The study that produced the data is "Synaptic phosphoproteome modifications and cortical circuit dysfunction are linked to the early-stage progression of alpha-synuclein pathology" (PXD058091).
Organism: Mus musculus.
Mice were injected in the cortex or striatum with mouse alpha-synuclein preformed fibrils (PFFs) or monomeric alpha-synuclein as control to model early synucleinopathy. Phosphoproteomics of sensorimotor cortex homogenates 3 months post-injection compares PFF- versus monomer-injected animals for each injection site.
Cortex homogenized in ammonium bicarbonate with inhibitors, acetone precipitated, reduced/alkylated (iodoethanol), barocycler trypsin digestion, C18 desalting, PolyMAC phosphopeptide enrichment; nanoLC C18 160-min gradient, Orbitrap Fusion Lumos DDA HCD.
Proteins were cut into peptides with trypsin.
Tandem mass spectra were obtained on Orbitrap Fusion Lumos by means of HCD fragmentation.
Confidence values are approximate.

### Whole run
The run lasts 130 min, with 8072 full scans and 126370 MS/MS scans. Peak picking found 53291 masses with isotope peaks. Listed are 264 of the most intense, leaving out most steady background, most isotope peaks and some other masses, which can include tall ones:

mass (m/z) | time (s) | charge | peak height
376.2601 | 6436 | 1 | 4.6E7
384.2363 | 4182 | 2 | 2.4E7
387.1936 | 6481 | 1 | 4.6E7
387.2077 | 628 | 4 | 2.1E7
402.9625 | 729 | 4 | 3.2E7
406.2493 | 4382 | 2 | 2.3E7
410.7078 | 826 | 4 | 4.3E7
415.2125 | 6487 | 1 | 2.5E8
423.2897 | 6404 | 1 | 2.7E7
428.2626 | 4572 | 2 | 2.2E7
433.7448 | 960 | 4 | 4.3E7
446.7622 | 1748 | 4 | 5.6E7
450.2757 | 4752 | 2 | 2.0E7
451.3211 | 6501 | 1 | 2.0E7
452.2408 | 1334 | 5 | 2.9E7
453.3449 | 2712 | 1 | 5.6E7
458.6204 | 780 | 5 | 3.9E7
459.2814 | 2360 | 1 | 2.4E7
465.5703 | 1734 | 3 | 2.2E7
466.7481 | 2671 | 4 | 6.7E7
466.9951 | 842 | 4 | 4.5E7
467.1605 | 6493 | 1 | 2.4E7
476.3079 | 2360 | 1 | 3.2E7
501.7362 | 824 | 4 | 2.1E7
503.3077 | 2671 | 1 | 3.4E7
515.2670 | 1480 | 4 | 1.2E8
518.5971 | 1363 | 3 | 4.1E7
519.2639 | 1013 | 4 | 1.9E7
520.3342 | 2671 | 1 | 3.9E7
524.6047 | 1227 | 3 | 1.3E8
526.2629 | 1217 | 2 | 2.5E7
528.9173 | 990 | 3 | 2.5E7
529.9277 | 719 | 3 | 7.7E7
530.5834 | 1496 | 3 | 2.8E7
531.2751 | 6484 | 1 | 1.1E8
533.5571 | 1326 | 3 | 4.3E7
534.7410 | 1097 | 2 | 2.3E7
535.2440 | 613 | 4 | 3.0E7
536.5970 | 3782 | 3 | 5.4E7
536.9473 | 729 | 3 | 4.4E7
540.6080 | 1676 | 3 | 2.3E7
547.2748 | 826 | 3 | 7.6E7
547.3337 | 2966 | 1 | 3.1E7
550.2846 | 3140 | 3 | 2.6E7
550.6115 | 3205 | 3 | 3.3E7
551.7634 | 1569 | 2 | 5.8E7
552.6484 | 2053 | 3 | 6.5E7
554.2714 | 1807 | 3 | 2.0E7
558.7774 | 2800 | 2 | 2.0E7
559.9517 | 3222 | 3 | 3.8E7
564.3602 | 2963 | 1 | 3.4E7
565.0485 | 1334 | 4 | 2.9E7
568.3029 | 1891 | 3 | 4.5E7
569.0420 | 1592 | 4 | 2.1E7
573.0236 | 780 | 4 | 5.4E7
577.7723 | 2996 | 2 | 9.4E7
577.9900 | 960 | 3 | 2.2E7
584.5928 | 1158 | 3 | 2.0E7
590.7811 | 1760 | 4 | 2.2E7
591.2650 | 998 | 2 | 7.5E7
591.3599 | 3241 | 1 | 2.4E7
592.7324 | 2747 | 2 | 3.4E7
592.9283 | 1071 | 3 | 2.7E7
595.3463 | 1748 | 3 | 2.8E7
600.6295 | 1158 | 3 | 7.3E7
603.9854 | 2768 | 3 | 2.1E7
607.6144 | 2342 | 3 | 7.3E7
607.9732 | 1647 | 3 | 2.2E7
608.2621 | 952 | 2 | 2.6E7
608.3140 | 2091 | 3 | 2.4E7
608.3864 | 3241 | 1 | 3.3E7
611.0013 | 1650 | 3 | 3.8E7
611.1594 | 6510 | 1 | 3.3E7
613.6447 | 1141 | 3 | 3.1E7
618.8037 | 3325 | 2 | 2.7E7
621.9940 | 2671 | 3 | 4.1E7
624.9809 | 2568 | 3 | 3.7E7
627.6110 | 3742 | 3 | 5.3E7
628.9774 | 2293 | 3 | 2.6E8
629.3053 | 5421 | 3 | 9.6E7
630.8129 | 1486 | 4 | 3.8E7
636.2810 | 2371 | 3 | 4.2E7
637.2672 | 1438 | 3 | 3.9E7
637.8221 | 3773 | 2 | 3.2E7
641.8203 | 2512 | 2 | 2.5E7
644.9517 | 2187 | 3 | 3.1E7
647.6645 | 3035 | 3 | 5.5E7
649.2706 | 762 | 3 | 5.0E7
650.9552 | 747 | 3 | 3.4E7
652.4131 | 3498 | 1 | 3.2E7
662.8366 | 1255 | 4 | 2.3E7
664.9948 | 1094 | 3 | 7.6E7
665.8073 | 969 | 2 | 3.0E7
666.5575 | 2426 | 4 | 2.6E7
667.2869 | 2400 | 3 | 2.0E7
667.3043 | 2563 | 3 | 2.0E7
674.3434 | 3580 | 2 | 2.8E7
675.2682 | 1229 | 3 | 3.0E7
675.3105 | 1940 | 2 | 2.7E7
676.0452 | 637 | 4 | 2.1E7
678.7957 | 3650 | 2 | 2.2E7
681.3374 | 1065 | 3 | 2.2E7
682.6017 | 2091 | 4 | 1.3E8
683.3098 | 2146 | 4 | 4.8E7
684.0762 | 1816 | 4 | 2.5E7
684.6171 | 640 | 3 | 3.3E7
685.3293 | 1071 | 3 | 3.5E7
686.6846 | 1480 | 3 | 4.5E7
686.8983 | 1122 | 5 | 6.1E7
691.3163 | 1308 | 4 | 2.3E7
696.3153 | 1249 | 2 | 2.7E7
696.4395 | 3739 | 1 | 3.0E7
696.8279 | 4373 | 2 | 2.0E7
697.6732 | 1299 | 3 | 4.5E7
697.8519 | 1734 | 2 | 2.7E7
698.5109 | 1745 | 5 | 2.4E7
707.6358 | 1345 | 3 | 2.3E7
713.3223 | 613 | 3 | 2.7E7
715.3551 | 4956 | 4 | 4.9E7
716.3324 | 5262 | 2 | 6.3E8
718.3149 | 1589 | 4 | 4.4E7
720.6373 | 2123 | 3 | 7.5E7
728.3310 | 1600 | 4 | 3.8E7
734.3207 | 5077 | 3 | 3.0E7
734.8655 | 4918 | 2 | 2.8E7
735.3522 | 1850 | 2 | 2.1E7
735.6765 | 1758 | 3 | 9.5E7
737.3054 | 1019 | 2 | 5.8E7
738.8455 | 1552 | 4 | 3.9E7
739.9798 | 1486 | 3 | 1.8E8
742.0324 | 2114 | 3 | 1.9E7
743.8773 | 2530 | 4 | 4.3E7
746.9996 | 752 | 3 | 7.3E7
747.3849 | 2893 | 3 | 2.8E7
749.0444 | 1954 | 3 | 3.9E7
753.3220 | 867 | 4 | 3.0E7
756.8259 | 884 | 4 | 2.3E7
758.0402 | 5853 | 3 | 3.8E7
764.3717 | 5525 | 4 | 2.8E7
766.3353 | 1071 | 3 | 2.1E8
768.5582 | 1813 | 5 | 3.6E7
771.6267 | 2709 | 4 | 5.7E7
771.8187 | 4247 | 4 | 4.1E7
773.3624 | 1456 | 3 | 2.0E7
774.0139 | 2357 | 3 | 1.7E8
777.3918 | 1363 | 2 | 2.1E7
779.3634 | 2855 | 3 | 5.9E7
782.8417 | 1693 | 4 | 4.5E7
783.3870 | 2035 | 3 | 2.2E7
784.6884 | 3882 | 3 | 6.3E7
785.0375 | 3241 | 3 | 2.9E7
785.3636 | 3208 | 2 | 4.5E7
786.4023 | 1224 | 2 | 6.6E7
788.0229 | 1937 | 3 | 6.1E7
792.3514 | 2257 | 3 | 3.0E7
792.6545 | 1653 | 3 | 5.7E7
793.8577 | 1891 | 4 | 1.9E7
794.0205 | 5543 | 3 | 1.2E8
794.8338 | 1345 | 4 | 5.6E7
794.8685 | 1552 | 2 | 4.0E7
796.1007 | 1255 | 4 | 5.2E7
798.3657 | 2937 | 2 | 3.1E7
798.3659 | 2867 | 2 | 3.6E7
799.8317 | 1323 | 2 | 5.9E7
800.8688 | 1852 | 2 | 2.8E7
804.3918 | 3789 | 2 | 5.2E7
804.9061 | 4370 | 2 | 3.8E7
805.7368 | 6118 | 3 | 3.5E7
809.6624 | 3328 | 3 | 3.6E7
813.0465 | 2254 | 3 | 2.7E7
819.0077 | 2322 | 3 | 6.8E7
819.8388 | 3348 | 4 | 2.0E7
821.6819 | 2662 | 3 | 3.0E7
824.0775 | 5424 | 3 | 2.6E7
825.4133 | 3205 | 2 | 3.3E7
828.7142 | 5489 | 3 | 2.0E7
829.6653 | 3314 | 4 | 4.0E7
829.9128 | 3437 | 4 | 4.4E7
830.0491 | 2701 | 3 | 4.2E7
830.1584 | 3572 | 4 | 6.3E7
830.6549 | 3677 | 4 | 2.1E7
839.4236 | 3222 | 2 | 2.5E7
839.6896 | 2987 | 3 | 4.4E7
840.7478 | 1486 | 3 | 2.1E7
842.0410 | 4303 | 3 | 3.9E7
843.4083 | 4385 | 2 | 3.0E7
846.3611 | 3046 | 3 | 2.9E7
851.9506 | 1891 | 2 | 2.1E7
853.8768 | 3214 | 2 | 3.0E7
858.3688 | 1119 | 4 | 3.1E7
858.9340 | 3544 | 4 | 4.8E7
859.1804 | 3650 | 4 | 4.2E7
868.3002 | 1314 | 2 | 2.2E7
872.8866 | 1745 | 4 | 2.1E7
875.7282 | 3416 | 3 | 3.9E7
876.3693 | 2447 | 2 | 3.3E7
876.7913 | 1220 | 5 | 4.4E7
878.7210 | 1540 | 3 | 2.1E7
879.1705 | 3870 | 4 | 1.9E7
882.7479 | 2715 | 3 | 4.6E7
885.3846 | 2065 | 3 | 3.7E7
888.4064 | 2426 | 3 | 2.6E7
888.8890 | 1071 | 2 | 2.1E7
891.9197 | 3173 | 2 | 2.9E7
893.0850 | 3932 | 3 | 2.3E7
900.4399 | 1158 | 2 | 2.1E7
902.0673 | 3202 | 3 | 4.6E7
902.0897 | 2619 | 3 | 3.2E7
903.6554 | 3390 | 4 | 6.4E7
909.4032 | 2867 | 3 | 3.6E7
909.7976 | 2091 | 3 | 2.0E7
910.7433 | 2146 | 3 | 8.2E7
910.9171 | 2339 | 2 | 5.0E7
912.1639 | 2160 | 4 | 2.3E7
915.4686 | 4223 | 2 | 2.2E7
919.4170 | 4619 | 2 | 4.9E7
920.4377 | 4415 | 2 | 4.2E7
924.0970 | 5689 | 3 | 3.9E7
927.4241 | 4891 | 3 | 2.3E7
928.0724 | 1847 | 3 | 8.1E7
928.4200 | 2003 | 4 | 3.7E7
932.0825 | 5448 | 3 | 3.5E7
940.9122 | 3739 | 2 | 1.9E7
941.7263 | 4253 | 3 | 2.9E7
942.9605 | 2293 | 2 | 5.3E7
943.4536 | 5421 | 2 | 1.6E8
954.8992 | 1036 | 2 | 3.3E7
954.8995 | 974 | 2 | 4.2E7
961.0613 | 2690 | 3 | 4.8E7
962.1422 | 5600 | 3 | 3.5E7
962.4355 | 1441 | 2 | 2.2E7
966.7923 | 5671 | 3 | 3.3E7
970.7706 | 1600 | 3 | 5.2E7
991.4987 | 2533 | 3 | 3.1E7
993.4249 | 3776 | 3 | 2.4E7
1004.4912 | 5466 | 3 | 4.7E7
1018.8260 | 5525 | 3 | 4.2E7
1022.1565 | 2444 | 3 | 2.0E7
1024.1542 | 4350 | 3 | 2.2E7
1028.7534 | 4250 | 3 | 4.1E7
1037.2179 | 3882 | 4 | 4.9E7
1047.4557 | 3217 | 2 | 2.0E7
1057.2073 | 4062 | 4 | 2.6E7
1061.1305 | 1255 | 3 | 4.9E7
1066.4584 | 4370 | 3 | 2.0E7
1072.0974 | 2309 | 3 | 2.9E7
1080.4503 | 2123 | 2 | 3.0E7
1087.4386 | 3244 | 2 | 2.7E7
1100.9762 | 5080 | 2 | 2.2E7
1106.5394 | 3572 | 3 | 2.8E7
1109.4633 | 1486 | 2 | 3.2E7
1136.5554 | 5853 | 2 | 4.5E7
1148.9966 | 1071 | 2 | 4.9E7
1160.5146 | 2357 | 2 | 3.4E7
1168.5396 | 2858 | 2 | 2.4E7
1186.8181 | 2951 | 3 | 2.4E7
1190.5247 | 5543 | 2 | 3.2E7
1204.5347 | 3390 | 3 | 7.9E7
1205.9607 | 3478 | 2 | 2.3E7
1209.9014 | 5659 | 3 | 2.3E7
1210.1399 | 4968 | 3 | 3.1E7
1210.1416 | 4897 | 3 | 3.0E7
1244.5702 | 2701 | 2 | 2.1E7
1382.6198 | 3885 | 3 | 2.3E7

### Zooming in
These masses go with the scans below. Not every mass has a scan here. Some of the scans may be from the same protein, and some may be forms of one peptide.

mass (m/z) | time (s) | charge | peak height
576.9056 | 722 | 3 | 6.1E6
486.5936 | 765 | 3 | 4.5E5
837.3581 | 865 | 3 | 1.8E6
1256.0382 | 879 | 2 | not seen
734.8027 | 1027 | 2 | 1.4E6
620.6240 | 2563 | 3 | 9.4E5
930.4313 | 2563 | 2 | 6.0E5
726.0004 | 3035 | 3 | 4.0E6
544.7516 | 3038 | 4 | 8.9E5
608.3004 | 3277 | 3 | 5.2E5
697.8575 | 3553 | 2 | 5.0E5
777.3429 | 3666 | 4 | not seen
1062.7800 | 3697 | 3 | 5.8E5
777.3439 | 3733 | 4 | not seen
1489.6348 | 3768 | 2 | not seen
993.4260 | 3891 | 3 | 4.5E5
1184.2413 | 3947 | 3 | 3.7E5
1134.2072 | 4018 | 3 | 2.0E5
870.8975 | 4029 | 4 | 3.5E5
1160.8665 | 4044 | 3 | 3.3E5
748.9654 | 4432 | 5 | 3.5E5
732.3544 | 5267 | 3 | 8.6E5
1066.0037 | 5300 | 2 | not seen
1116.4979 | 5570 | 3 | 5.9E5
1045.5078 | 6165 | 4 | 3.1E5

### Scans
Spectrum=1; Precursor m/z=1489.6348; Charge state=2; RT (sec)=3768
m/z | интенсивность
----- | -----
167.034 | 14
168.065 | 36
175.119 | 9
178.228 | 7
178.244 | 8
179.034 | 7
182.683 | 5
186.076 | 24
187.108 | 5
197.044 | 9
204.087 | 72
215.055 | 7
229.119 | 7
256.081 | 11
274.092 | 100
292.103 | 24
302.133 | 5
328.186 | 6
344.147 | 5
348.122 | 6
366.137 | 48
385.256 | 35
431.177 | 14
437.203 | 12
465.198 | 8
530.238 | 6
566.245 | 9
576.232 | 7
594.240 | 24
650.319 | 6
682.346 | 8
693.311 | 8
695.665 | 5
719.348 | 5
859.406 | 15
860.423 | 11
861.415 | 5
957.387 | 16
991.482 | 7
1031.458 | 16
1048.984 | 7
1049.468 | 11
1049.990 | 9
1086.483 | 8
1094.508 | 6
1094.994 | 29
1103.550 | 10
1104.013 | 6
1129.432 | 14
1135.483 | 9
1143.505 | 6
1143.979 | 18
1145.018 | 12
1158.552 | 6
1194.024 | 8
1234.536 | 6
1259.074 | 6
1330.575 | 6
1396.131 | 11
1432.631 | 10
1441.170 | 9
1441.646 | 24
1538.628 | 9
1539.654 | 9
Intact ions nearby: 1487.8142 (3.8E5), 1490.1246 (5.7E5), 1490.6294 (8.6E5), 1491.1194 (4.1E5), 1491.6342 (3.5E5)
Top candidate: YSDVEVPASVTGHSFASDGDSGTC(cam)S(ph)PLR
Match confidence: moderate
Close rivals: YSDVEVPASVTGHSFASDGDS(ph)GTC(cam)SPLR, very weak; YSDVEVPASVTGHSFASDGDSGT(ph)C(cam)SPLR, very weak
These differ only in where the modification sits.
Source protein: Alpha-adducin (Add1, Q9QYC0)
Labelled peaks for the leading candidate: 175.119 y1, 302.133 int(SDV), 328.186 int(VEV), 344.147 int(DVE), 348.122 b3-H2O, 385.256 y3, 431.177 int(SDVE), 437.203 a4, 465.198 b4, 566.245 a5, 576.232 b5-H2O, 594.240 b5, 693.311 b6, 859.406 y8-H3PO4, 957.387 y8, 1031.458 y10-H3PO4, 1129.432 y10

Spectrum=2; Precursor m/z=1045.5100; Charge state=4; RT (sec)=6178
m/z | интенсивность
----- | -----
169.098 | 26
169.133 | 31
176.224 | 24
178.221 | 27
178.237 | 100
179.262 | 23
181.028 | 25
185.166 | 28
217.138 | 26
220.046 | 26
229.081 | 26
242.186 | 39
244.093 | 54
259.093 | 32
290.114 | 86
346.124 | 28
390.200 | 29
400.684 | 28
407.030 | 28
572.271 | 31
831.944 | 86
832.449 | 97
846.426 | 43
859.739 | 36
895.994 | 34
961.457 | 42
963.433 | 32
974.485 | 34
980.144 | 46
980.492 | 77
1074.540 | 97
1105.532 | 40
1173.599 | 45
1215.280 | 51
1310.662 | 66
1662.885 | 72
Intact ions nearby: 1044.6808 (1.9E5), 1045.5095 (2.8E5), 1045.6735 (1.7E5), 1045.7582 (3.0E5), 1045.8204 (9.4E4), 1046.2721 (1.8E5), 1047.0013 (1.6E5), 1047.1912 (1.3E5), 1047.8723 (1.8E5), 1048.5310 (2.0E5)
Top candidate: GS(ph)YMEVEDNRSQVETEDLILKPGVVHVIDIDRGEEK
Match confidence: very weak
Close rivals: GSYMEVEDNRS(ph)QVETEDLILKPGVVHVIDIDRGEEK, very weak; GSYMEVEDNRSQVET(ph)EDLILKPGVVHVIDIDRGEEK, very weak
These differ only in where the modification sits.
Source protein: Aquaporin-4 (Aqp4, A0A5F8MQ17), if the peptide is right
Labelled peaks for the leading candidate: 290.114 b3-H3PO4, 346.124 int(TED), 831.944 y15²⁺, 832.449 y15²⁺ isotope, 846.426 y7, 895.994 y16²⁺, 961.457 y8, 1074.540 y9, 1173.599 y10, 1310.662 y11, 1662.885 y15

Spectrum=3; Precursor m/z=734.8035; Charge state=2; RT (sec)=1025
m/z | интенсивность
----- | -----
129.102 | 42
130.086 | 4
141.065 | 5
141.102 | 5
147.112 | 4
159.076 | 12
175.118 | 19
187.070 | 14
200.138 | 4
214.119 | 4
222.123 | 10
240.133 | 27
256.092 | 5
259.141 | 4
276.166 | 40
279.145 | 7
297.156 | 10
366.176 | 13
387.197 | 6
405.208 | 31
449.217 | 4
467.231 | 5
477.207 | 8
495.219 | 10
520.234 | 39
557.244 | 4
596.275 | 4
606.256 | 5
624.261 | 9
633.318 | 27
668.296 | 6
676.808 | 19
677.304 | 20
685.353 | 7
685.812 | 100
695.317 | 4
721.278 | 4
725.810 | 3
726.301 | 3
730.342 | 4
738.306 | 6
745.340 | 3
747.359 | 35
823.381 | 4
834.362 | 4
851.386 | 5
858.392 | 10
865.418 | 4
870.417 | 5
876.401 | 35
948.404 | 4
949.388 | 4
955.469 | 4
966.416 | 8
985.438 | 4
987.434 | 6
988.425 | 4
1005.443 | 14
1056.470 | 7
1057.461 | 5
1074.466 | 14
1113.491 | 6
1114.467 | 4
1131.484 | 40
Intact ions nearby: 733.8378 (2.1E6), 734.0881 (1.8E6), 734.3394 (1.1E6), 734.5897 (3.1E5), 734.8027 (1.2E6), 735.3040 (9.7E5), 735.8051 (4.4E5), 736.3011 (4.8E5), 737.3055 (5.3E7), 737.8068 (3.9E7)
Top candidate: (pyro)-QKGS(ph)EENLDETR
Match confidence: very strong
Source protein: Alpha-adducin (Add1, Q9QYC0)
Labelled peaks: 175.118 y1, 222.123 b2-H2O, 240.133 b2, 259.141 y2-NH3, 276.166 y2, 279.145 b3-H2O, 297.156 b3, 366.176 b4-H3PO4, 387.197 y3-H2O, 405.208 y3, 495.219 b5-H3PO4, 520.234 y4, 624.261 b6-H3PO4, 633.318 y5, 685.812 prec-H3PO4²⁺, 738.306 b7-H3PO4, 747.359 y6, 851.386 b8-H3PO4, 858.392 y7-H2O, 876.401 y7, 966.416 b9-H3PO4, 987.434 y8-H2O, 988.425 y8-NH3, 1005.443 y8, 1074.466 y9-H3PO4, 1131.484 y10-H3PO4

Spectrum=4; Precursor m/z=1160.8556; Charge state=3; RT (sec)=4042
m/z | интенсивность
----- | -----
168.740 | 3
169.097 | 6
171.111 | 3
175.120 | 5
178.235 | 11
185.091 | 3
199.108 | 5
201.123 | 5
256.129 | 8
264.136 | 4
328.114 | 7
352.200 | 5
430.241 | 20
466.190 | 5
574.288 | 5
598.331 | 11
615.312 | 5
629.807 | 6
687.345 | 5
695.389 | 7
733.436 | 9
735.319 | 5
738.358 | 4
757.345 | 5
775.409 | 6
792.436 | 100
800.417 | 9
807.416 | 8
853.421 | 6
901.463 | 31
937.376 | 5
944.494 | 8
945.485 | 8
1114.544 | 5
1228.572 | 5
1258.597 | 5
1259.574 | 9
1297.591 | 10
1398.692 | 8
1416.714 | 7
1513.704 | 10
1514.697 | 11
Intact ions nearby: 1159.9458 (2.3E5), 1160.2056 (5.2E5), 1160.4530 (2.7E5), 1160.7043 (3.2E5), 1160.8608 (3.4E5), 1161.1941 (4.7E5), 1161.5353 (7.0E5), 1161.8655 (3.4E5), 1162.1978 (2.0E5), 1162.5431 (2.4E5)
Top candidate: KGTTPSDLTPDDS(ph)PLQSFPASPTST(ph)PPPAPASR
Match confidence: very weak
Close rivals: KGTTPSDLTPDDS(ph)PLQSFPASPTS(ph)TPPPAPASR, very weak; KGTTPSDLTPDDS(ph)PLQSFPASPT(ph)STPPPAPASR, very weak; KGTTPSDLTPDDS(ph)PLQSFPAS(ph)PTSTPPPAPASR, very weak
These differ only in where the modification sits.
Source protein: Junctophilin-3 (Jph3, Q9ET77), if the peptide is right
Labelled peaks for the leading candidate: 169.097 b2-NH3, 171.111 int(TP-CO), 175.120 y1, 185.091 int(PS), 199.108 int(TP), 256.129 int(PAS), 328.114 int(PDD), 430.241 y4, 598.331 y6, 695.389 y7, 775.409 y8-NH3, 792.436 y8, 800.417 b8, 901.463 b9, 1228.572 b12, 1258.597 y12, 1297.591 b13-H3PO4, 1513.704 y15, 1514.697 y15 isotope

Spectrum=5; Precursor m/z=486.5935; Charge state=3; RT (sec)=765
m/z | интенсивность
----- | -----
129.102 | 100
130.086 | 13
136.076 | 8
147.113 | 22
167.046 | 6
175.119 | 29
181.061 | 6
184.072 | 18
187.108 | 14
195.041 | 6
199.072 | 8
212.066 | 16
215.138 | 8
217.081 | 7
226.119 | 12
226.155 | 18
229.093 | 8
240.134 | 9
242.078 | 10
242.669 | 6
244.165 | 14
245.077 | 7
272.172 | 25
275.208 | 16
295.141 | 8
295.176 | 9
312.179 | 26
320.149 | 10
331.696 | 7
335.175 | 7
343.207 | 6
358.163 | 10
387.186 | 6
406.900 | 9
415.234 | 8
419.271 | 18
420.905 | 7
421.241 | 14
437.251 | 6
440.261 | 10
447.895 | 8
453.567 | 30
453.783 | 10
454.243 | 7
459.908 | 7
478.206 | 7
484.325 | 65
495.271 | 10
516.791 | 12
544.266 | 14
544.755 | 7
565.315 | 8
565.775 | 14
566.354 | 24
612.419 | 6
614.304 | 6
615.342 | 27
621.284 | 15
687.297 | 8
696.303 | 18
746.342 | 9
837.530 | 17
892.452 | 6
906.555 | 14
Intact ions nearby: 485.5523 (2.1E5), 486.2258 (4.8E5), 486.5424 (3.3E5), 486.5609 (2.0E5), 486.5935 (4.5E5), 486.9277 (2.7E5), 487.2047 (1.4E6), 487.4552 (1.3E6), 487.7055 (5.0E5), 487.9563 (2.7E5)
Top candidate: NNPKS(ph)PQKPIVR
Match confidence: very strong
Source protein: Serine/threonine-protein kinase B-raf (Braf, P28028)
Labelled peaks: 175.119 y1, 212.066 b2-NH3, 229.093 b2, 242.669 y4²⁺, 419.271 y7²⁺, 453.783 y8-H3PO4²⁺, 454.243 b4, 484.325 y4, 566.354 y10-H3PO4²⁺, 612.419 y5, 615.342 y10²⁺, 837.530 y7, 906.555 y8-H3PO4

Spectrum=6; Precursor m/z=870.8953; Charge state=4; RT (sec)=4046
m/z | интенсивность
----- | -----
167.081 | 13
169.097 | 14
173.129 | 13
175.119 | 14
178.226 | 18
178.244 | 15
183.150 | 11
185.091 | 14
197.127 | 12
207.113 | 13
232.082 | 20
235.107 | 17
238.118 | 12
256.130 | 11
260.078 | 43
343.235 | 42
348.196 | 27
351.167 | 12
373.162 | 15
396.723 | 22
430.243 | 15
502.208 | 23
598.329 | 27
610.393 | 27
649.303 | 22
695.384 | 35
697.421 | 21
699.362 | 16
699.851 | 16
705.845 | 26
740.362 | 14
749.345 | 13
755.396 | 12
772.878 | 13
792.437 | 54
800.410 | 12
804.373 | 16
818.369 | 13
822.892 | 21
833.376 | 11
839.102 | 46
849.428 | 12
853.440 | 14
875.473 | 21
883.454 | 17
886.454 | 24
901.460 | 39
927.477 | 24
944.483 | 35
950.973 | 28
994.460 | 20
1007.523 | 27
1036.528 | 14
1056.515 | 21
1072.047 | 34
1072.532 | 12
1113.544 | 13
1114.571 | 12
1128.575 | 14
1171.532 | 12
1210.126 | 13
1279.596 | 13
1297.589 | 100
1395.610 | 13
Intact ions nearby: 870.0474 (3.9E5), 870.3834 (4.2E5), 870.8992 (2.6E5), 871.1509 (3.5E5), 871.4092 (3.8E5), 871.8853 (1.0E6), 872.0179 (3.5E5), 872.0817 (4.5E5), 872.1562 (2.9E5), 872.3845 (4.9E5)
Top candidate: KGTTPSDLTPDDS(ph)PLQSFPASPTST(ph)PPPAPASR
Match confidence: weak
Close rivals: KGTTPSDLTPDDSPLQSFPAS(ph)PTST(ph)PPPAPASR, very weak; KGTTPSDLTPDDS(ph)PLQSFPAS(ph)PTSTPPPAPASR, very weak; KGTTPSDLTPDDS(ph)PLQS(ph)FPASPTSTPPPAPASR, very weak
These differ only in where the modification sits.
Source protein: Junctophilin-3 (Jph3, Q9ET77), if the peptide is right
Labelled peaks for the leading candidate: 169.097 b2-NH3, 175.119 y1, 207.113 y4-NH3²⁺, 238.118 int(PAS-H2O), 256.130 int(PAS), 348.196 y7²⁺, 396.723 y8²⁺, 430.243 y4, 598.329 y6, 649.303 b13-H3PO4²⁺, 695.384 y7, 792.437 y8, 800.410 b8, 875.473 y9-H3PO4, 883.454 b9-H2O, 901.460 b9, 1113.544 b11, 1297.589 b13-H3PO4

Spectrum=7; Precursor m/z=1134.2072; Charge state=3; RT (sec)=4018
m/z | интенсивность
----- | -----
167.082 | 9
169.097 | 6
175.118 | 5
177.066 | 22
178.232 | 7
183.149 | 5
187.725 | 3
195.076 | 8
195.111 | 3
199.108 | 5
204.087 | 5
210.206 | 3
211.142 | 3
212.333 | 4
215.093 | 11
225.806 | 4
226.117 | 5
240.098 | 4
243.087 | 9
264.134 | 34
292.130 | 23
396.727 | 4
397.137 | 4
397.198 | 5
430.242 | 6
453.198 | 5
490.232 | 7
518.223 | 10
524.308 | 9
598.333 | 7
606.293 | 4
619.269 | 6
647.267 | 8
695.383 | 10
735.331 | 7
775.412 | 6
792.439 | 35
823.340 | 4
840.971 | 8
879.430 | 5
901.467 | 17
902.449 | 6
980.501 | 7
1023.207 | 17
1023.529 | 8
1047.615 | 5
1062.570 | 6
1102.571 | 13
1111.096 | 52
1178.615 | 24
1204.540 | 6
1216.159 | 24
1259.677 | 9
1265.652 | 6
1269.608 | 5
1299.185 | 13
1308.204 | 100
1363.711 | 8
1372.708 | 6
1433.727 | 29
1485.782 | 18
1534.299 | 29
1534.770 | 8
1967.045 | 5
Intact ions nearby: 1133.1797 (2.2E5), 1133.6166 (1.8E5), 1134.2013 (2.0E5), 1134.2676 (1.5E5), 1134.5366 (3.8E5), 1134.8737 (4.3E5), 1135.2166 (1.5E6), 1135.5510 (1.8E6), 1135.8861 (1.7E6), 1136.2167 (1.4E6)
Top candidate: KGTTPSDLTPDDS(ph)PLQSFPASPTSTPPPAPASR
Match confidence: moderate
Close rivals: KGTTPSDLTPDDSPLQS(ph)FPASPTSTPPPAPASR, very weak
These differ only in where the modification sits.
Source protein: Junctophilin-3 (Jph3, Q9ET77)
Labelled peaks for the leading candidate: 169.097 b2-NH3, 175.118 y1, 396.727 y8²⁺, 430.242 y4, 598.333 y6, 695.383 y7, 775.412 y8-NH3, 792.439 y8, 901.467 b9, 1178.615 y12, 1265.652 y13, 1433.727 y15

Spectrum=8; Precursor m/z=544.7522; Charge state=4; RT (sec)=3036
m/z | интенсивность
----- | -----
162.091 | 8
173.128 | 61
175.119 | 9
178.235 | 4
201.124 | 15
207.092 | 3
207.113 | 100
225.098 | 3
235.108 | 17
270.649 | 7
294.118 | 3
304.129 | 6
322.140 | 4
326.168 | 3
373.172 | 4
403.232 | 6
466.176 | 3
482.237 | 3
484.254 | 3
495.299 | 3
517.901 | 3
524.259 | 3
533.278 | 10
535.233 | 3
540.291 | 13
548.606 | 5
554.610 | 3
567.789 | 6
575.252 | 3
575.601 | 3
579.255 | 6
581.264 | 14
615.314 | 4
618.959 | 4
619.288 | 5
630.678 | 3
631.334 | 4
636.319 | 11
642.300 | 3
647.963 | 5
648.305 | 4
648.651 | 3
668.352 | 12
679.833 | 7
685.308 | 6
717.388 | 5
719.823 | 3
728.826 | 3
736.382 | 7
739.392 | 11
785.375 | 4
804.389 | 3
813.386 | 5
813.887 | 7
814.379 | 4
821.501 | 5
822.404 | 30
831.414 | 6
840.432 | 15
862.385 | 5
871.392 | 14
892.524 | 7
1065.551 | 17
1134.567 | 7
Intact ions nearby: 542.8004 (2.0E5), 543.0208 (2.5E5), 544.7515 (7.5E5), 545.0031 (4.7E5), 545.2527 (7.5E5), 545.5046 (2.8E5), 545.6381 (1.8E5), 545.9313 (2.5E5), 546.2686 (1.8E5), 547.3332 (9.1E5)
Top candidate: SFSLGDLSHS(ph)PQTAQHVER
Match confidence: very strong
Source protein: Coiled-coil domain-containing protein 177 (Ccdc177, Q3UHB8)
Labelled peaks: 173.128 int(SL-CO), 175.119 y1, 201.124 int(SL), 207.113 a2, 225.098 int(SH), 235.108 b2, 270.649 y4²⁺, 304.129 b3-H2O, 322.140 b3, 326.168 y5-NH3²⁺, 373.172 int(SLGD), 403.232 y3, 533.278 y9²⁺, 540.291 y4, 567.789 y10-H3PO4²⁺, 581.264 y15³⁺, 618.959 y16³⁺, 636.319 y11-H3PO4²⁺, 647.963 y17³⁺, 668.352 y5, 679.833 y12-H3PO4²⁺, 685.308 y11²⁺, 719.823 y12-H2O²⁺, 728.826 y12²⁺, 736.382 y13-H3PO4²⁺, 739.392 y6, 785.375 y13²⁺, 822.404 y15-H3PO4²⁺, 840.432 y7, 862.385 y15-H2O²⁺, 871.392 y15²⁺, 1065.551 y9, 1134.567 y10-H3PO4

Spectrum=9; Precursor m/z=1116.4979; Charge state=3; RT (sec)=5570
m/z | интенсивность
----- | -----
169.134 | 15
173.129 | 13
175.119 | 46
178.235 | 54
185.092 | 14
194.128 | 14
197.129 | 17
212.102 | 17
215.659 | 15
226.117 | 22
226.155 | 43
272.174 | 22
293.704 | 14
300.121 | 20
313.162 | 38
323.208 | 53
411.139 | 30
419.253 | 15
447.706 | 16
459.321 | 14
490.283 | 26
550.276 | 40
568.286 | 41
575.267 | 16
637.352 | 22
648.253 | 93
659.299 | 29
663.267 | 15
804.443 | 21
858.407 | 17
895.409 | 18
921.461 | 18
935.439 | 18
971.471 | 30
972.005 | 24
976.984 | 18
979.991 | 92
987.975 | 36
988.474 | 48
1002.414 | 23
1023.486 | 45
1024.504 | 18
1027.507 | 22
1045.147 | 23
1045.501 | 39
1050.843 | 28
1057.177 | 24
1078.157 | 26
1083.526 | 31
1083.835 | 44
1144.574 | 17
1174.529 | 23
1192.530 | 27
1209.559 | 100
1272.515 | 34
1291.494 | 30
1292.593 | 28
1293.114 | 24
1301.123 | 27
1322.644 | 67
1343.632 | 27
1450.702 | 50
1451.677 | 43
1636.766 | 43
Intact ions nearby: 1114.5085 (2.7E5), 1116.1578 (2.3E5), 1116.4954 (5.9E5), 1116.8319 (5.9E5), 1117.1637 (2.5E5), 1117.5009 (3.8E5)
Top candidate: SRS(ph)PGTPAGEGSGS(ph)PPKWQIGEQEFEALMR with an M+1 precursor
Match confidence: very weak
Close rivals: SRS(ph)PGT(ph)PAGEGSGSPPKWQIGEQEFEALMR with an M+1 precursor, very weak; S(ph)RSPGTPAGEGSGS(ph)PPKWQIGEQEFEALMR with an M+1 precursor, very weak; S(ph)RSPGT(ph)PAGEGSGSPPKWQIGEQEFEALMR with an M+1 precursor, very weak
These differ only in where the modification sits.
Source protein: Alpha-adducin (Add1, Q9QYC0), if the peptide is right
Labelled peaks for the leading candidate: 175.119 y1, 226.117 int(PAG), 313.162 b3-H3PO4, 323.208 int(PPK), 411.139 b3, 490.283 y4, 568.286 b6-H3PO4, 648.253 b6-H2O, 971.471 y16-NH3²⁺, 979.991 y16²⁺, 1002.414 b10-H2O, 1023.486 y8, 1192.530 y10-NH3, 1209.559 y10, 1292.593 y23²⁺, 1322.644 y11, 1450.702 y12, 1636.766 y13

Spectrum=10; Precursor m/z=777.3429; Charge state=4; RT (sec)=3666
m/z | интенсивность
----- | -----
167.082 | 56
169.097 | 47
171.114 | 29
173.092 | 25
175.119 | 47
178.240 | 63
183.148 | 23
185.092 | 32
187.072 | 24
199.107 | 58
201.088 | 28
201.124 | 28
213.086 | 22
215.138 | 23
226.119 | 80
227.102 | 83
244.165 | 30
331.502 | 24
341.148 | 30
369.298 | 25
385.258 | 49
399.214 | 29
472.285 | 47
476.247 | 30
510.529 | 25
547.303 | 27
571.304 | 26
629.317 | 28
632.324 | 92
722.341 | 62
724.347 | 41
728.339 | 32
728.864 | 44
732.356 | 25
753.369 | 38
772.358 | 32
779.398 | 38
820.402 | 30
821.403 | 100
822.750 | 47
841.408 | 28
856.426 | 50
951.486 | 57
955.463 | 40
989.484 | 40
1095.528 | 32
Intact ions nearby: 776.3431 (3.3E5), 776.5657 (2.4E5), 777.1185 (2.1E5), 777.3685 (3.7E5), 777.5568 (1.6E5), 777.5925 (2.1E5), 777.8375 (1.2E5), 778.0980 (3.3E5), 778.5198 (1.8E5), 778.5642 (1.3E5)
Top candidate: KYSDVEVPAS(ph)VTGHSFASDGDSGTC(cam)SPLR
Match confidence: very weak
Close rivals: KYSDVEVPASVTGHSFASDGDS(ph)GTC(cam)SPLR, very weak; KYSDVEVPASVTGHSFAS(ph)DGDSGTC(cam)SPLR, very weak; KYSDVEVPASVTGHS(ph)FASDGDSGTC(cam)SPLR, very weak
These differ only in where the modification sits.
Source protein: Alpha-adducin (Add1, Q9QYC0), if the peptide is right
Labelled peaks for the leading candidate: 175.119 y1, 385.258 y3, 472.285 y4, 632.324 y5, 722.341 b6, 821.403 b7, 989.484 b9

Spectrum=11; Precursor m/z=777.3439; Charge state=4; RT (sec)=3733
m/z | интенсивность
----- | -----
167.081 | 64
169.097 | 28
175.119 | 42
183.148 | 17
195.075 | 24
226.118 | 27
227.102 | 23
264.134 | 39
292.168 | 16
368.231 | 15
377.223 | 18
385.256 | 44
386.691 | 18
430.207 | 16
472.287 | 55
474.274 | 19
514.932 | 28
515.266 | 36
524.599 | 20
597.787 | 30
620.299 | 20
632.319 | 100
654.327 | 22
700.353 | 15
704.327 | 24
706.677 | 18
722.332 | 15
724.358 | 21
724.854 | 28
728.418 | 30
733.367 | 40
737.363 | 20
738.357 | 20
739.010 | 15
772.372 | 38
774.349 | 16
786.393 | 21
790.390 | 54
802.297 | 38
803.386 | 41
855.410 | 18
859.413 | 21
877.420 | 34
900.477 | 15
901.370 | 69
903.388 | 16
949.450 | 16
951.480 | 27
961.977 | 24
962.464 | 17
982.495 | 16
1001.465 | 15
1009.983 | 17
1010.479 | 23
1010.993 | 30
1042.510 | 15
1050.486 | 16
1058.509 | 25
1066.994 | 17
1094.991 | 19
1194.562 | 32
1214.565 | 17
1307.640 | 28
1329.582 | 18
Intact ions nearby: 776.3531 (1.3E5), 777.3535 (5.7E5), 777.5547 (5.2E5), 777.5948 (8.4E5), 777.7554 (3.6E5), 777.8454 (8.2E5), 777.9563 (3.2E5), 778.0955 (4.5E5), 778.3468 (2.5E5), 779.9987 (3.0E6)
Top candidate: KYS(ph)DVEVPASVTGHSFASDGDSGTC(cam)SPLR
Match confidence: strong
Source protein: Alpha-adducin (Add1, Q9QYC0)
Labelled peaks: 169.097 int(PA), 175.119 y1, 292.168 b2, 368.231 y3-NH3, 385.256 y3, 386.691 y7-H2O²⁺, 430.207 y8-H2O²⁺, 472.287 y4, 632.319 y5, 704.327 b6-H3PO4, 733.367 y6, 772.372 y7-H2O, 790.390 y7, 802.297 b6, 803.386 b7-H3PO4, 859.413 y8-H2O, 877.420 y8, 901.370 b7, 1058.509 b10-H3PO4, 1094.991 y22-NH3²⁺

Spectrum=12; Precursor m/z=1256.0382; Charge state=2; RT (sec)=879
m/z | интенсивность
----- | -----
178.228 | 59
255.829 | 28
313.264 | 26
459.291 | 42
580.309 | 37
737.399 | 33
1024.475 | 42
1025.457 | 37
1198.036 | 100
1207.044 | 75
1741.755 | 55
Top candidate: WLHSGRGDDASEEGQNGSS(ph)PKSK with an M+2 precursor
Match confidence: very weak
Close rivals: WLHSGRGDDAS(ph)EEGQN(deam)GSSPKSK with an M+1 precursor, very weak
Source protein: Alpha-adducin (Add1, Q9QYC0), if the peptide is right
Labelled peaks for the leading candidate: 459.291 y4, 737.399 b6, 1024.475 b9

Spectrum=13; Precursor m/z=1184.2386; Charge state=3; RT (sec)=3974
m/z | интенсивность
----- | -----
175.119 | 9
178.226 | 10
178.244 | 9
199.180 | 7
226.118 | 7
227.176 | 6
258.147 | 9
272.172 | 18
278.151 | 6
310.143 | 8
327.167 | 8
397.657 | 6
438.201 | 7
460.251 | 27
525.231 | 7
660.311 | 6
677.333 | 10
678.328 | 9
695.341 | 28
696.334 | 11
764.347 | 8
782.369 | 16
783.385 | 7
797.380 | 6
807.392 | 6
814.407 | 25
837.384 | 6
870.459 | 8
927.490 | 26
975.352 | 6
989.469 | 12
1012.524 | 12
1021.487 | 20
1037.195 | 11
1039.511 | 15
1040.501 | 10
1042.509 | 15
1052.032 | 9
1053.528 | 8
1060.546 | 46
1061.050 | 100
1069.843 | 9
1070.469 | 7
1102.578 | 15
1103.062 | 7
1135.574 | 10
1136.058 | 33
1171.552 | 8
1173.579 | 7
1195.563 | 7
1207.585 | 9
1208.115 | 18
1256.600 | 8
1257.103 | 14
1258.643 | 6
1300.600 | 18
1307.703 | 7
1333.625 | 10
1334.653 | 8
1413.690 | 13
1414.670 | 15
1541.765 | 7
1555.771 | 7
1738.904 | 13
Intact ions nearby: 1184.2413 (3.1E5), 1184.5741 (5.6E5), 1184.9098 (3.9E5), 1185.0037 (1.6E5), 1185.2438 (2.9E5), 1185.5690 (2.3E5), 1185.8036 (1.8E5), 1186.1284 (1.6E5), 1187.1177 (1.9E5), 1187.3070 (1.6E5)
Top candidate: EKSPPDQSAVPNT(ph)PPSTPVKLEEDLPQEPTSR
Match confidence: strong
Source protein: Alpha-adducin (Add1, Q9QYC0)
Labelled peaks: 175.119 y1, 258.147 b2, 327.167 b3-H2O, 438.201 int(PPDQ), 460.251 y4, 525.231 int(PPDQS), 764.347 b7-H2O, 782.369 b7, 797.380 y7-NH3, 814.407 y7, 927.490 y8, 1021.487 b10-H2O, 1039.511 b10, 1042.509 y9, 1052.032 y19-NH3²⁺, 1060.546 y19²⁺, 1061.050 y19²⁺ isotope, 1171.552 y10, 1256.600 y22²⁺, 1257.103 y22²⁺ isotope, 1300.600 y11, 1333.625 b13-H3PO4, 1413.690 y12, 1541.765 y13

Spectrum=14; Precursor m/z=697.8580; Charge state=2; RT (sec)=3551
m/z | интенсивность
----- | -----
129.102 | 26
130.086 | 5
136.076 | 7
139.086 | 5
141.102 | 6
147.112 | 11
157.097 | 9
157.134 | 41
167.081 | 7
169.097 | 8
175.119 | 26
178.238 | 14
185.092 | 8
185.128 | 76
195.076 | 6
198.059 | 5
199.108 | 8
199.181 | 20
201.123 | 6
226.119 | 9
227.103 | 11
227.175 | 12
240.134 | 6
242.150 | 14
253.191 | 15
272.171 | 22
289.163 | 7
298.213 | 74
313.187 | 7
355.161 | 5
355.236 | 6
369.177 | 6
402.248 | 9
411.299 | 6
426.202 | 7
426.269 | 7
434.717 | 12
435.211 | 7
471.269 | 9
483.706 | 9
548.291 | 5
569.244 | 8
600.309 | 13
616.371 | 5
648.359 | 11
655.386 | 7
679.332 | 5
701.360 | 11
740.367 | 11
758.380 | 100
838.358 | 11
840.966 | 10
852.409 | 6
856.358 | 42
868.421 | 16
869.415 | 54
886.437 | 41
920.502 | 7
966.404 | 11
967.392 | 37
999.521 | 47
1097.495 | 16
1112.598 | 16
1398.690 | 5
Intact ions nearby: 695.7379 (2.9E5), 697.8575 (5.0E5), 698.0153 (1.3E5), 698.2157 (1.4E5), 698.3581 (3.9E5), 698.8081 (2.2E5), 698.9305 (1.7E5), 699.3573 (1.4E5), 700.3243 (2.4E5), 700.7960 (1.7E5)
Top candidate: ALLLQGTES(ph)LNR
Match confidence: very strong
Source protein: Vesicle transport through interaction with t-SNAREs homolog 1B (Vti1b, O88384)
Labelled peaks: 157.134 a2, 175.119 y1, 185.128 b2, 199.181 int(LL-CO), 227.175 int(LL), 242.150 int(LQ), 289.163 y2, 298.213 b3, 355.236 int(LLQ), 402.248 y3, 411.299 b4, 471.269 y4-H3PO4, 483.706 y8-H2O²⁺, 569.244 y4, 600.309 y5-H3PO4, 701.360 y6-H3PO4, 758.380 y7-H3PO4, 838.358 y7-H2O, 856.358 y7, 886.437 y8-H3PO4, 966.404 y8-H2O, 967.392 y8-NH3, 999.521 y9-H3PO4, 1097.495 y9, 1112.598 y10-H3PO4

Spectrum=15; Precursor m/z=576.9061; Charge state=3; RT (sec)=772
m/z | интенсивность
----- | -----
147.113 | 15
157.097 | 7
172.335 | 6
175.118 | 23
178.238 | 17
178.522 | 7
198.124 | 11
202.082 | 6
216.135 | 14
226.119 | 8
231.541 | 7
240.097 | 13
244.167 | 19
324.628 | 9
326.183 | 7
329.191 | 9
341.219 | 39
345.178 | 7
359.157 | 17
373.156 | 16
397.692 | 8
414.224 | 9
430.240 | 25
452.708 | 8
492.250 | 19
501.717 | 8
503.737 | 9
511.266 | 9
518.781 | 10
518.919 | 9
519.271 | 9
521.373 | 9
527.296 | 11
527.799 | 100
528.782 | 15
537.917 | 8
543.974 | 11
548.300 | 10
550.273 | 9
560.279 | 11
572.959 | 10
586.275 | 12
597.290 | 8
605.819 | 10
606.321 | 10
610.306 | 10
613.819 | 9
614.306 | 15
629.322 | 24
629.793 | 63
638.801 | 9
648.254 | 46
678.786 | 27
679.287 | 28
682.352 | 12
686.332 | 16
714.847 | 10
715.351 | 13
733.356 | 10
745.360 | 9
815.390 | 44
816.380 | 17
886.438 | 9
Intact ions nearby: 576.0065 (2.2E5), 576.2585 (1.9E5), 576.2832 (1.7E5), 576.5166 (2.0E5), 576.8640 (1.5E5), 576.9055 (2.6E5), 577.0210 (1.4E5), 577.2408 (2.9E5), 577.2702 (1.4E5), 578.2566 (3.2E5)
Top candidate: SRS(ph)PGT(ph)PAGEGSGSPPK
Match confidence: weak
Close rivals: S(ph)RS(ph)PGTPAGEGSGSPPK, very weak; S(ph)RSPGT(ph)PAGEGSGSPPK, very weak
These differ only in where the modification sits.
Source protein: Alpha-adducin (Add1, Q9QYC0)
Labelled peaks for the leading candidate: 147.113 y1, 202.082 int(GSG), 226.119 int(PAG), 244.167 y2, 324.628 b6-H3PO4²⁺, 341.219 y3, 373.156 b7-H3PO4²⁺, 492.250 y11²⁺, 629.322 y7, 648.254 b6-H3PO4, 815.390 y9, 886.438 y10

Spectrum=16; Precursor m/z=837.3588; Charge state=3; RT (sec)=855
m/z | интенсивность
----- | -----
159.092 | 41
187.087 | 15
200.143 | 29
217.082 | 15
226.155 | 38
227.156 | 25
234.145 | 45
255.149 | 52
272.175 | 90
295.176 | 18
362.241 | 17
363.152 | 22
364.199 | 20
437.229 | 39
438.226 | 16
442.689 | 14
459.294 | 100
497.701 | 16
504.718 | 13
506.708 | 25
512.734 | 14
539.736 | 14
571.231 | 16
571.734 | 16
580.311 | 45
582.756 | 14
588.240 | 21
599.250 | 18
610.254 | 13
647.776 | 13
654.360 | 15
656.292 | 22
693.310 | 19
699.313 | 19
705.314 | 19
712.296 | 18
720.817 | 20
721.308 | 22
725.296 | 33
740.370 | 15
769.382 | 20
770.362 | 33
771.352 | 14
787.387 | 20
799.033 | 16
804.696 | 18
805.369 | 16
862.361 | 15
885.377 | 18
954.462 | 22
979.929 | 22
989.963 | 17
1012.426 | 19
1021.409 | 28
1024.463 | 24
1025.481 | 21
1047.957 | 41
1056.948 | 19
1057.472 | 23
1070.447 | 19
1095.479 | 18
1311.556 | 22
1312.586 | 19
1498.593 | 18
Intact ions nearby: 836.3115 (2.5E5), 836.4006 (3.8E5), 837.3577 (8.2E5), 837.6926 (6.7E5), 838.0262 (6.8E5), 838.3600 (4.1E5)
Top candidate: WLHSGRGDDASEEGQN(deam)GS(ph)SPKSK
Match confidence: strong
Source protein: Alpha-adducin (Add1, Q9QYC0)
Labelled peaks: 159.092 immonium W, 217.082 int(SE), 226.155 int(PK), 234.145 y2, 272.175 a2, 362.241 y3, 437.229 b3, 459.294 y4, 512.734 b9²⁺, 539.736 b10-NH3²⁺, 582.756 b11-H2O²⁺, 647.776 b12-NH3²⁺, 656.292 b12²⁺, 712.296 b13-NH3²⁺, 720.817 b13²⁺, 787.387 y8-H3PO4, 804.696 prec-H3PO4³⁺, 862.361 b16-NH3²⁺, 885.377 y8, 1024.463 b9, 1056.948 y21-H3PO4²⁺, 1070.447 y10, 1095.479 b10, 1311.556 b12

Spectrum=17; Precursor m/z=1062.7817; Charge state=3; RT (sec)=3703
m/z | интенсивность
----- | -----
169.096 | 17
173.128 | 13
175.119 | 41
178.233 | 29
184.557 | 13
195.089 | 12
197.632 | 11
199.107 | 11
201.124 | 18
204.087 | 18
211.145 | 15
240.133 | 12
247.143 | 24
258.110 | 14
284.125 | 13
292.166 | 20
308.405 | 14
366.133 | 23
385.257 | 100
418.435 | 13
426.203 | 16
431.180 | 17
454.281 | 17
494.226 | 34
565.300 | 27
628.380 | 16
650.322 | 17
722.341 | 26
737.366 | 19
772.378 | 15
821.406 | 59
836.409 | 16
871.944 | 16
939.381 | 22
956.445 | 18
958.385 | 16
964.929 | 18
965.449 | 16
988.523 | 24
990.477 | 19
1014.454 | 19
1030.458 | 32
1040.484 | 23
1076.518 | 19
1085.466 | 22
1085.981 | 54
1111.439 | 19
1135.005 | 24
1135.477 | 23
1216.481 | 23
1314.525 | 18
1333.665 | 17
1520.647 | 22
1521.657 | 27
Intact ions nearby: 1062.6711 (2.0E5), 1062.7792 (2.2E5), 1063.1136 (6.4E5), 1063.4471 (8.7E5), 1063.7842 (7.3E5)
Against scan 11, the neutral mass is about 79.98 Da heavier. Recurring here: scan 11's b2, y1 and y3.
Top candidate: KYSDVEVPASVTGHSFASDGDS(ph)GTC(cam)S(ph)PLR
Match confidence: strong
Source protein: Alpha-adducin (Add1, Q9QYC0)
Labelled peaks: 175.119 y1, 292.166 b2, 366.133 int(YSD), 385.257 y3, 431.180 int(SDVE), 454.281 y4-H3PO4, 494.226 b4, 722.341 b6, 772.378 y7-H3PO4, 821.406 b7, 939.381 y8-H3PO4, 1076.518 b10, 1333.665 b13

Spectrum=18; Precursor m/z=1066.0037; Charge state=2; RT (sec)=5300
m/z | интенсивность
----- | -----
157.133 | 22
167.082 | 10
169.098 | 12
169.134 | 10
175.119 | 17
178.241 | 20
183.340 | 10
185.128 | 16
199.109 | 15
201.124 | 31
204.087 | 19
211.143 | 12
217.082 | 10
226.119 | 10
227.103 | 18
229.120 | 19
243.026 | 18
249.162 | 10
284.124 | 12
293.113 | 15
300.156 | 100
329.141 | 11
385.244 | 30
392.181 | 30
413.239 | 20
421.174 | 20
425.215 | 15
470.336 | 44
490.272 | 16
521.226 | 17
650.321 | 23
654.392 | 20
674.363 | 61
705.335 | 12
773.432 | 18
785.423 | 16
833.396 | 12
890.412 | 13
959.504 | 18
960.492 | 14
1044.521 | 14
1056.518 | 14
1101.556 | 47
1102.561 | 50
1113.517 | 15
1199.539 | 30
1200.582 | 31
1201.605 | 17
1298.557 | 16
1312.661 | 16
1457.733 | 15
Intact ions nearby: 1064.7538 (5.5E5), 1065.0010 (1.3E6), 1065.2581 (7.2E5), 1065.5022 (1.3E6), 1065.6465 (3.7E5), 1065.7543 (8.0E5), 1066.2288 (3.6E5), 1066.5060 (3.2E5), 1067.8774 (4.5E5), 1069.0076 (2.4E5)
Top candidate: AIDIYEQVGTSAMDS(ph)PLLK
Match confidence: very strong
Source protein: Alpha-soluble NSF attachment protein (Napa, Q9DB05)
Labelled peaks: 157.133 a2, 185.128 b2, 300.156 b3, 385.244 a4, 392.181 int(DIY), 413.239 b4, 421.174 int(YEQ), 470.336 y4, 521.226 int(DIYE), 705.335 b6, 785.423 y7-H3PO4, 833.396 b7, 1101.556 y11-H3PO4, 1102.561 y11-H3PO4 isotope, 1199.539 y11, 1457.733 y14-H3PO4

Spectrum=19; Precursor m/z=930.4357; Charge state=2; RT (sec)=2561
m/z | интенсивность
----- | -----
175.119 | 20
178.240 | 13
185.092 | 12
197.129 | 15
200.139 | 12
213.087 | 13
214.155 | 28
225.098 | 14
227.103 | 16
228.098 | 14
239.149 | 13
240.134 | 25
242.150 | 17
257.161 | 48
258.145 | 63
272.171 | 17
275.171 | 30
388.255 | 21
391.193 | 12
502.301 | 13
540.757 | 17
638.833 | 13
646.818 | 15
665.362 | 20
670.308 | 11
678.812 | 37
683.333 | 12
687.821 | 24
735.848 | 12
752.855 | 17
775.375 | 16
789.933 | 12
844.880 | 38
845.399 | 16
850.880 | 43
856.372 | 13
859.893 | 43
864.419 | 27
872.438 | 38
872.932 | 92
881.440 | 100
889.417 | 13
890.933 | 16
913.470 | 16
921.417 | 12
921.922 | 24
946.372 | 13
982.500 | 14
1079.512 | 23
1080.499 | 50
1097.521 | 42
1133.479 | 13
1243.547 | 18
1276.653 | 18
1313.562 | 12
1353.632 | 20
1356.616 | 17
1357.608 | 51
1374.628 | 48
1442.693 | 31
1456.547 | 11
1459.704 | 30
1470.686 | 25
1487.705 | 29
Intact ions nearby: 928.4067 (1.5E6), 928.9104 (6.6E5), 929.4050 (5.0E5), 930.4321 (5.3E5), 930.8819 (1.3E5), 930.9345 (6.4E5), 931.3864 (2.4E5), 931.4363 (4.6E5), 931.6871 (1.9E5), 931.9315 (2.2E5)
Top candidate: QLEDGRTLS(ph)DYNIQK
Match confidence: strong
Source protein: Ubiquitin-ribosomal protein eS31 fusion protein (Rps27a, P62983) (or a close relative)
Labelled peaks: 214.155 a2, 242.150 b2, 257.161 y2-H2O, 258.145 y2-NH3, 275.171 y2, 388.255 y3, 502.301 y4, 638.833 y11-H3PO4²⁺, 665.362 y5, 678.812 y11-H2O²⁺, 687.821 y11²⁺, 881.440 prec-H3PO4²⁺, 913.470 b8, 921.417 prec-H2O²⁺, 921.922 prec-NH3²⁺, 982.500 b9-H3PO4, 1097.521 b10-H3PO4, 1276.653 y11-H3PO4, 1356.616 y11-H2O, 1357.608 y11-NH3, 1374.628 y11, 1487.705 b13-H3PO4

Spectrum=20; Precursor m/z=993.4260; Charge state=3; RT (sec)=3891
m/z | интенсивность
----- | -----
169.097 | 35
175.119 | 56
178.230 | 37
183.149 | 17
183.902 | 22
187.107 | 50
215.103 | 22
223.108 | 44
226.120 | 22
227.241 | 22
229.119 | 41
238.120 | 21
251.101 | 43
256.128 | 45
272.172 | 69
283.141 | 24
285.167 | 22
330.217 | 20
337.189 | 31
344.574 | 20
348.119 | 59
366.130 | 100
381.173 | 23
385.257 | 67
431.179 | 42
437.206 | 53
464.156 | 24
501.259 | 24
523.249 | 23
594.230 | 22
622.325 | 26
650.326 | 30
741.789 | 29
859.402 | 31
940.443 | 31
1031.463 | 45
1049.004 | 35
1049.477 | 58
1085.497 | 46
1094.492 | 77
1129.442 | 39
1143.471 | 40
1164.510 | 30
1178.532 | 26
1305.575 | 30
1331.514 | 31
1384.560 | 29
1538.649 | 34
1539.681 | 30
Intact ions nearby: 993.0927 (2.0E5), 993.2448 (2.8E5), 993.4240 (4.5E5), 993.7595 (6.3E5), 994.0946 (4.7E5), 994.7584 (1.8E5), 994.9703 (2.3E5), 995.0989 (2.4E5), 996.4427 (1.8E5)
Top candidate: YSDVEVPASVTGHSFASDGDSGTC(cam)S(ph)PLR
Match confidence: weak
Close rivals: YSDVEVPASVTGHSFASDGDS(ph)GTC(cam)SPLR, very weak; YSDVEVPASVTGHSFASDGDSGT(ph)C(cam)SPLR, very weak
These differ only in where the modification sits.
Source protein: Alpha-adducin (Add1, Q9QYC0)
Labelled peaks for the leading candidate: 175.119 y1, 223.108 a2, 238.120 int(PAS-H2O), 251.101 b2, 256.128 int(PAS), 348.119 b3-H2O, 366.130 b3, 385.257 y3, 431.179 int(SDVE), 594.230 b5, 859.402 y8-H3PO4, 1031.463 y10-H3PO4, 1094.492 y22-H3PO4²⁺, 1129.442 y10, 1143.471 y22²⁺, 1331.514 y12, 1538.649 y15-H3PO4

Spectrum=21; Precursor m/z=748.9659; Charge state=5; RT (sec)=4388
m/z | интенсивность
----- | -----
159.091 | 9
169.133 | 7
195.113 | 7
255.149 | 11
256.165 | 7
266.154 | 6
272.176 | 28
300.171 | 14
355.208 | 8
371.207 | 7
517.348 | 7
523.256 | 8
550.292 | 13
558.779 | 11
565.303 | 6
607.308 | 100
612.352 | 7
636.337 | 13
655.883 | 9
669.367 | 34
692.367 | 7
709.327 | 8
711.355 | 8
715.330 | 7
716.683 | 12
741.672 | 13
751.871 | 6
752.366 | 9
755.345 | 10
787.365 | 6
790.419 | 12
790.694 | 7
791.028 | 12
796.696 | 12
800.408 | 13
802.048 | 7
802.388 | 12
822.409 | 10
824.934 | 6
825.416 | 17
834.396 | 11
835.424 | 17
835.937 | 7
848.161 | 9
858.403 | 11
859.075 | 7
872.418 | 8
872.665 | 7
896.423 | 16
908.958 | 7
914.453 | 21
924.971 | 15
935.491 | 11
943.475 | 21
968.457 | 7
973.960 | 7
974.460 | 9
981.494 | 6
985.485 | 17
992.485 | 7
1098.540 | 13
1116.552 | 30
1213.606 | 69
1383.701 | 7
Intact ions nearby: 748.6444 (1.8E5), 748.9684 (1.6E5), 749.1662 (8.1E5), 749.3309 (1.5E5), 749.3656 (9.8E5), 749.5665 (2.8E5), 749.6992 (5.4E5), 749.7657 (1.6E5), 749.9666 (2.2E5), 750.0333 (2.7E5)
Top candidate: AAIPPPVYEEPDRPRS(ph)PTGPSNSFLANMGGTVAHK
Match confidence: weak
Close rivals: AAIPPPVY(ph)EEPDRPRSPTGPSNSFLANMGGTVAHK, very weak; AAIPPPVYEEPDRPRSPTGPS(ph)NSFLANMGGTVAHK, very weak; AAIPPPVYEEPDRPRSPTGPSNS(ph)FLANMGGTVAHK, very weak
These differ only in where the modification sits.
Source protein: Splicing factor 45 (Rbm17, Q8JZX4), if the peptide is right
Labelled peaks for the leading candidate: 256.165 b3, 355.208 y3, 612.352 y6, 669.367 y7, 715.330 int(PPVYEE), 800.408 y8, 835.937 b15-H2O²⁺, 914.453 y9, 943.475 y19²⁺, 968.457 y10-NH3, 985.485 y10

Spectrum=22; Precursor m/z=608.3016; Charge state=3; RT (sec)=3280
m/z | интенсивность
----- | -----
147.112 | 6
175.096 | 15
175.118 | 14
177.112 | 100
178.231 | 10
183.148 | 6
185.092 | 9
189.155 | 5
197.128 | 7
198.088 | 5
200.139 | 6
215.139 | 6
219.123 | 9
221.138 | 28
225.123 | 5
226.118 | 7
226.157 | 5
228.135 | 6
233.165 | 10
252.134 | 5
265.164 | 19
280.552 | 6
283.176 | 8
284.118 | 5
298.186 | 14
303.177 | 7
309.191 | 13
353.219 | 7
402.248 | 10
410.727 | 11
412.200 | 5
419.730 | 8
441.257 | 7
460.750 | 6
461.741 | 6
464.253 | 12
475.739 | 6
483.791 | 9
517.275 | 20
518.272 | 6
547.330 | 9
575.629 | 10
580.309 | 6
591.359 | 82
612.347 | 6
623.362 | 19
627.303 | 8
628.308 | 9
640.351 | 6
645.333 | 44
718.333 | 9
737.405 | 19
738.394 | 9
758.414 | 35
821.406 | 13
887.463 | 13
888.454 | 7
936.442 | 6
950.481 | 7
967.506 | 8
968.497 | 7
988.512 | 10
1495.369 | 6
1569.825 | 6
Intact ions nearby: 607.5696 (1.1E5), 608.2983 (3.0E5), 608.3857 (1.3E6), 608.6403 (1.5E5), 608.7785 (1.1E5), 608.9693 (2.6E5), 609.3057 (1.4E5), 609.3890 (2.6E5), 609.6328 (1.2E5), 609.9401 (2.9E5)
Top candidate: RNLGS(ph)INTELQDVQR
Match confidence: very strong
Source protein: Vesicle-trafficking protein SEC22b (Sec22b, O08547)
Labelled peaks: 175.118 y1, 303.177 y2, 402.248 y3, 419.730 b8-H3PO4²⁺, 441.257 b4, 517.275 y4, 575.629 prec-H3PO4³⁺, 623.362 b6-H3PO4, 628.308 y5-NH3, 645.333 y5, 737.405 b7-H3PO4, 758.414 y6, 887.463 y7, 936.442 b8, 967.506 b9-H3PO4, 988.512 y8

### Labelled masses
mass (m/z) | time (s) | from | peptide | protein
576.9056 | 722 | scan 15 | SRS(ph)PGT(ph)PAGEGSGSPPK (site uncertain) | Add1
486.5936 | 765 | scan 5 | NNPKS(ph)PQKPIVR | Braf
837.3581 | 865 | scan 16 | WLHSGRGDDASEEGQN(deam)GS(ph)SPKSK | Add1
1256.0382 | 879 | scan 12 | WLHSGRGDDASEEGQNGSS(ph)PKSK with an M+2 precursor (only a guess) | Add1, if the peptide is right
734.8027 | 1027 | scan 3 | (pyro)-QKGS(ph)EENLDETR | Add1
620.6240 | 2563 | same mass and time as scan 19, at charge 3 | QLEDGRTLS(ph)DYNIQK | Rps27a (or a close relative)
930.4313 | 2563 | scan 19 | QLEDGRTLS(ph)DYNIQK | Rps27a (or a close relative)
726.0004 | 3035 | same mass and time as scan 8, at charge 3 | SFSLGDLSHS(ph)PQTAQHVER | Ccdc177
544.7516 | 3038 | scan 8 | SFSLGDLSHS(ph)PQTAQHVER | Ccdc177
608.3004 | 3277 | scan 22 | RNLGS(ph)INTELQDVQR | Sec22b
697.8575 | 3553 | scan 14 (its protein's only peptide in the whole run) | ALLLQGTES(ph)LNR | Vti1b (rests on one peptide)
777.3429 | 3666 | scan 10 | KYSDVEVPAS(ph)VTGHSFASDGDSGTC(cam)SPLR (only a guess) | Add1, if the peptide is right
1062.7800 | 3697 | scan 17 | KYSDVEVPASVTGHSFASDGDS(ph)GTC(cam)S(ph)PLR | Add1
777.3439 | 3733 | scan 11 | KYS(ph)DVEVPASVTGHSFASDGDSGTC(cam)SPLR | Add1
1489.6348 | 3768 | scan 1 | YSDVEVPASVTGHSFASDGDSGTC(cam)S(ph)PLR (site uncertain) | Add1
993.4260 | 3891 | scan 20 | YSDVEVPASVTGHSFASDGDSGTC(cam)S(ph)PLR (site uncertain) | Add1
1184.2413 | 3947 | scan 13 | EKSPPDQSAVPNT(ph)PPSTPVKLEEDLPQEPTSR | Add1
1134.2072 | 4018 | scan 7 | KGTTPSDLTPDDS(ph)PLQSFPASPTSTPPPAPASR (site uncertain) | Jph3
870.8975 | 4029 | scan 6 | KGTTPSDLTPDDS(ph)PLQSFPASPTST(ph)PPPAPASR (only a guess) | Jph3, if the peptide is right
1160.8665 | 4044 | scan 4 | KGTTPSDLTPDDS(ph)PLQSFPASPTST(ph)PPPAPASR (only a guess) | Jph3, if the peptide is right
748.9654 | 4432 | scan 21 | AAIPPPVYEEPDRPRS(ph)PTGPSNSFLANMGGTVAHK (only a guess) | Rbm17, if the peptide is right
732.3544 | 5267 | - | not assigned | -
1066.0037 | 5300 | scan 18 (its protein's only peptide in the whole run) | AIDIYEQVGTSAMDS(ph)PLLK | Napa (rests on one peptide)
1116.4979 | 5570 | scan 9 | SRS(ph)PGTPAGEGSGS(ph)PPKWQIGEQEFEALMR with an M+1 precursor (only a guess) | Add1, if the peptide is right
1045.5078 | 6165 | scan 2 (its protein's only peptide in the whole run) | GS(ph)YMEVEDNRSQVETEDLILKPGVVHVIDIDRGEEK (only a guess) | Aqp4, if the peptide is right (rests on one peptide)

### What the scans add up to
- Scans 1, 3, 11, 13, 15, 16, 17 and 20: 6 peptides of Alpha-adducin (Add1, Q9QYC0). These scans cover residues 353-369, 406-434, 447-469, 583-594 and 598-629 of its 735 residues. Scans 9, 10 and 12 may belong here too.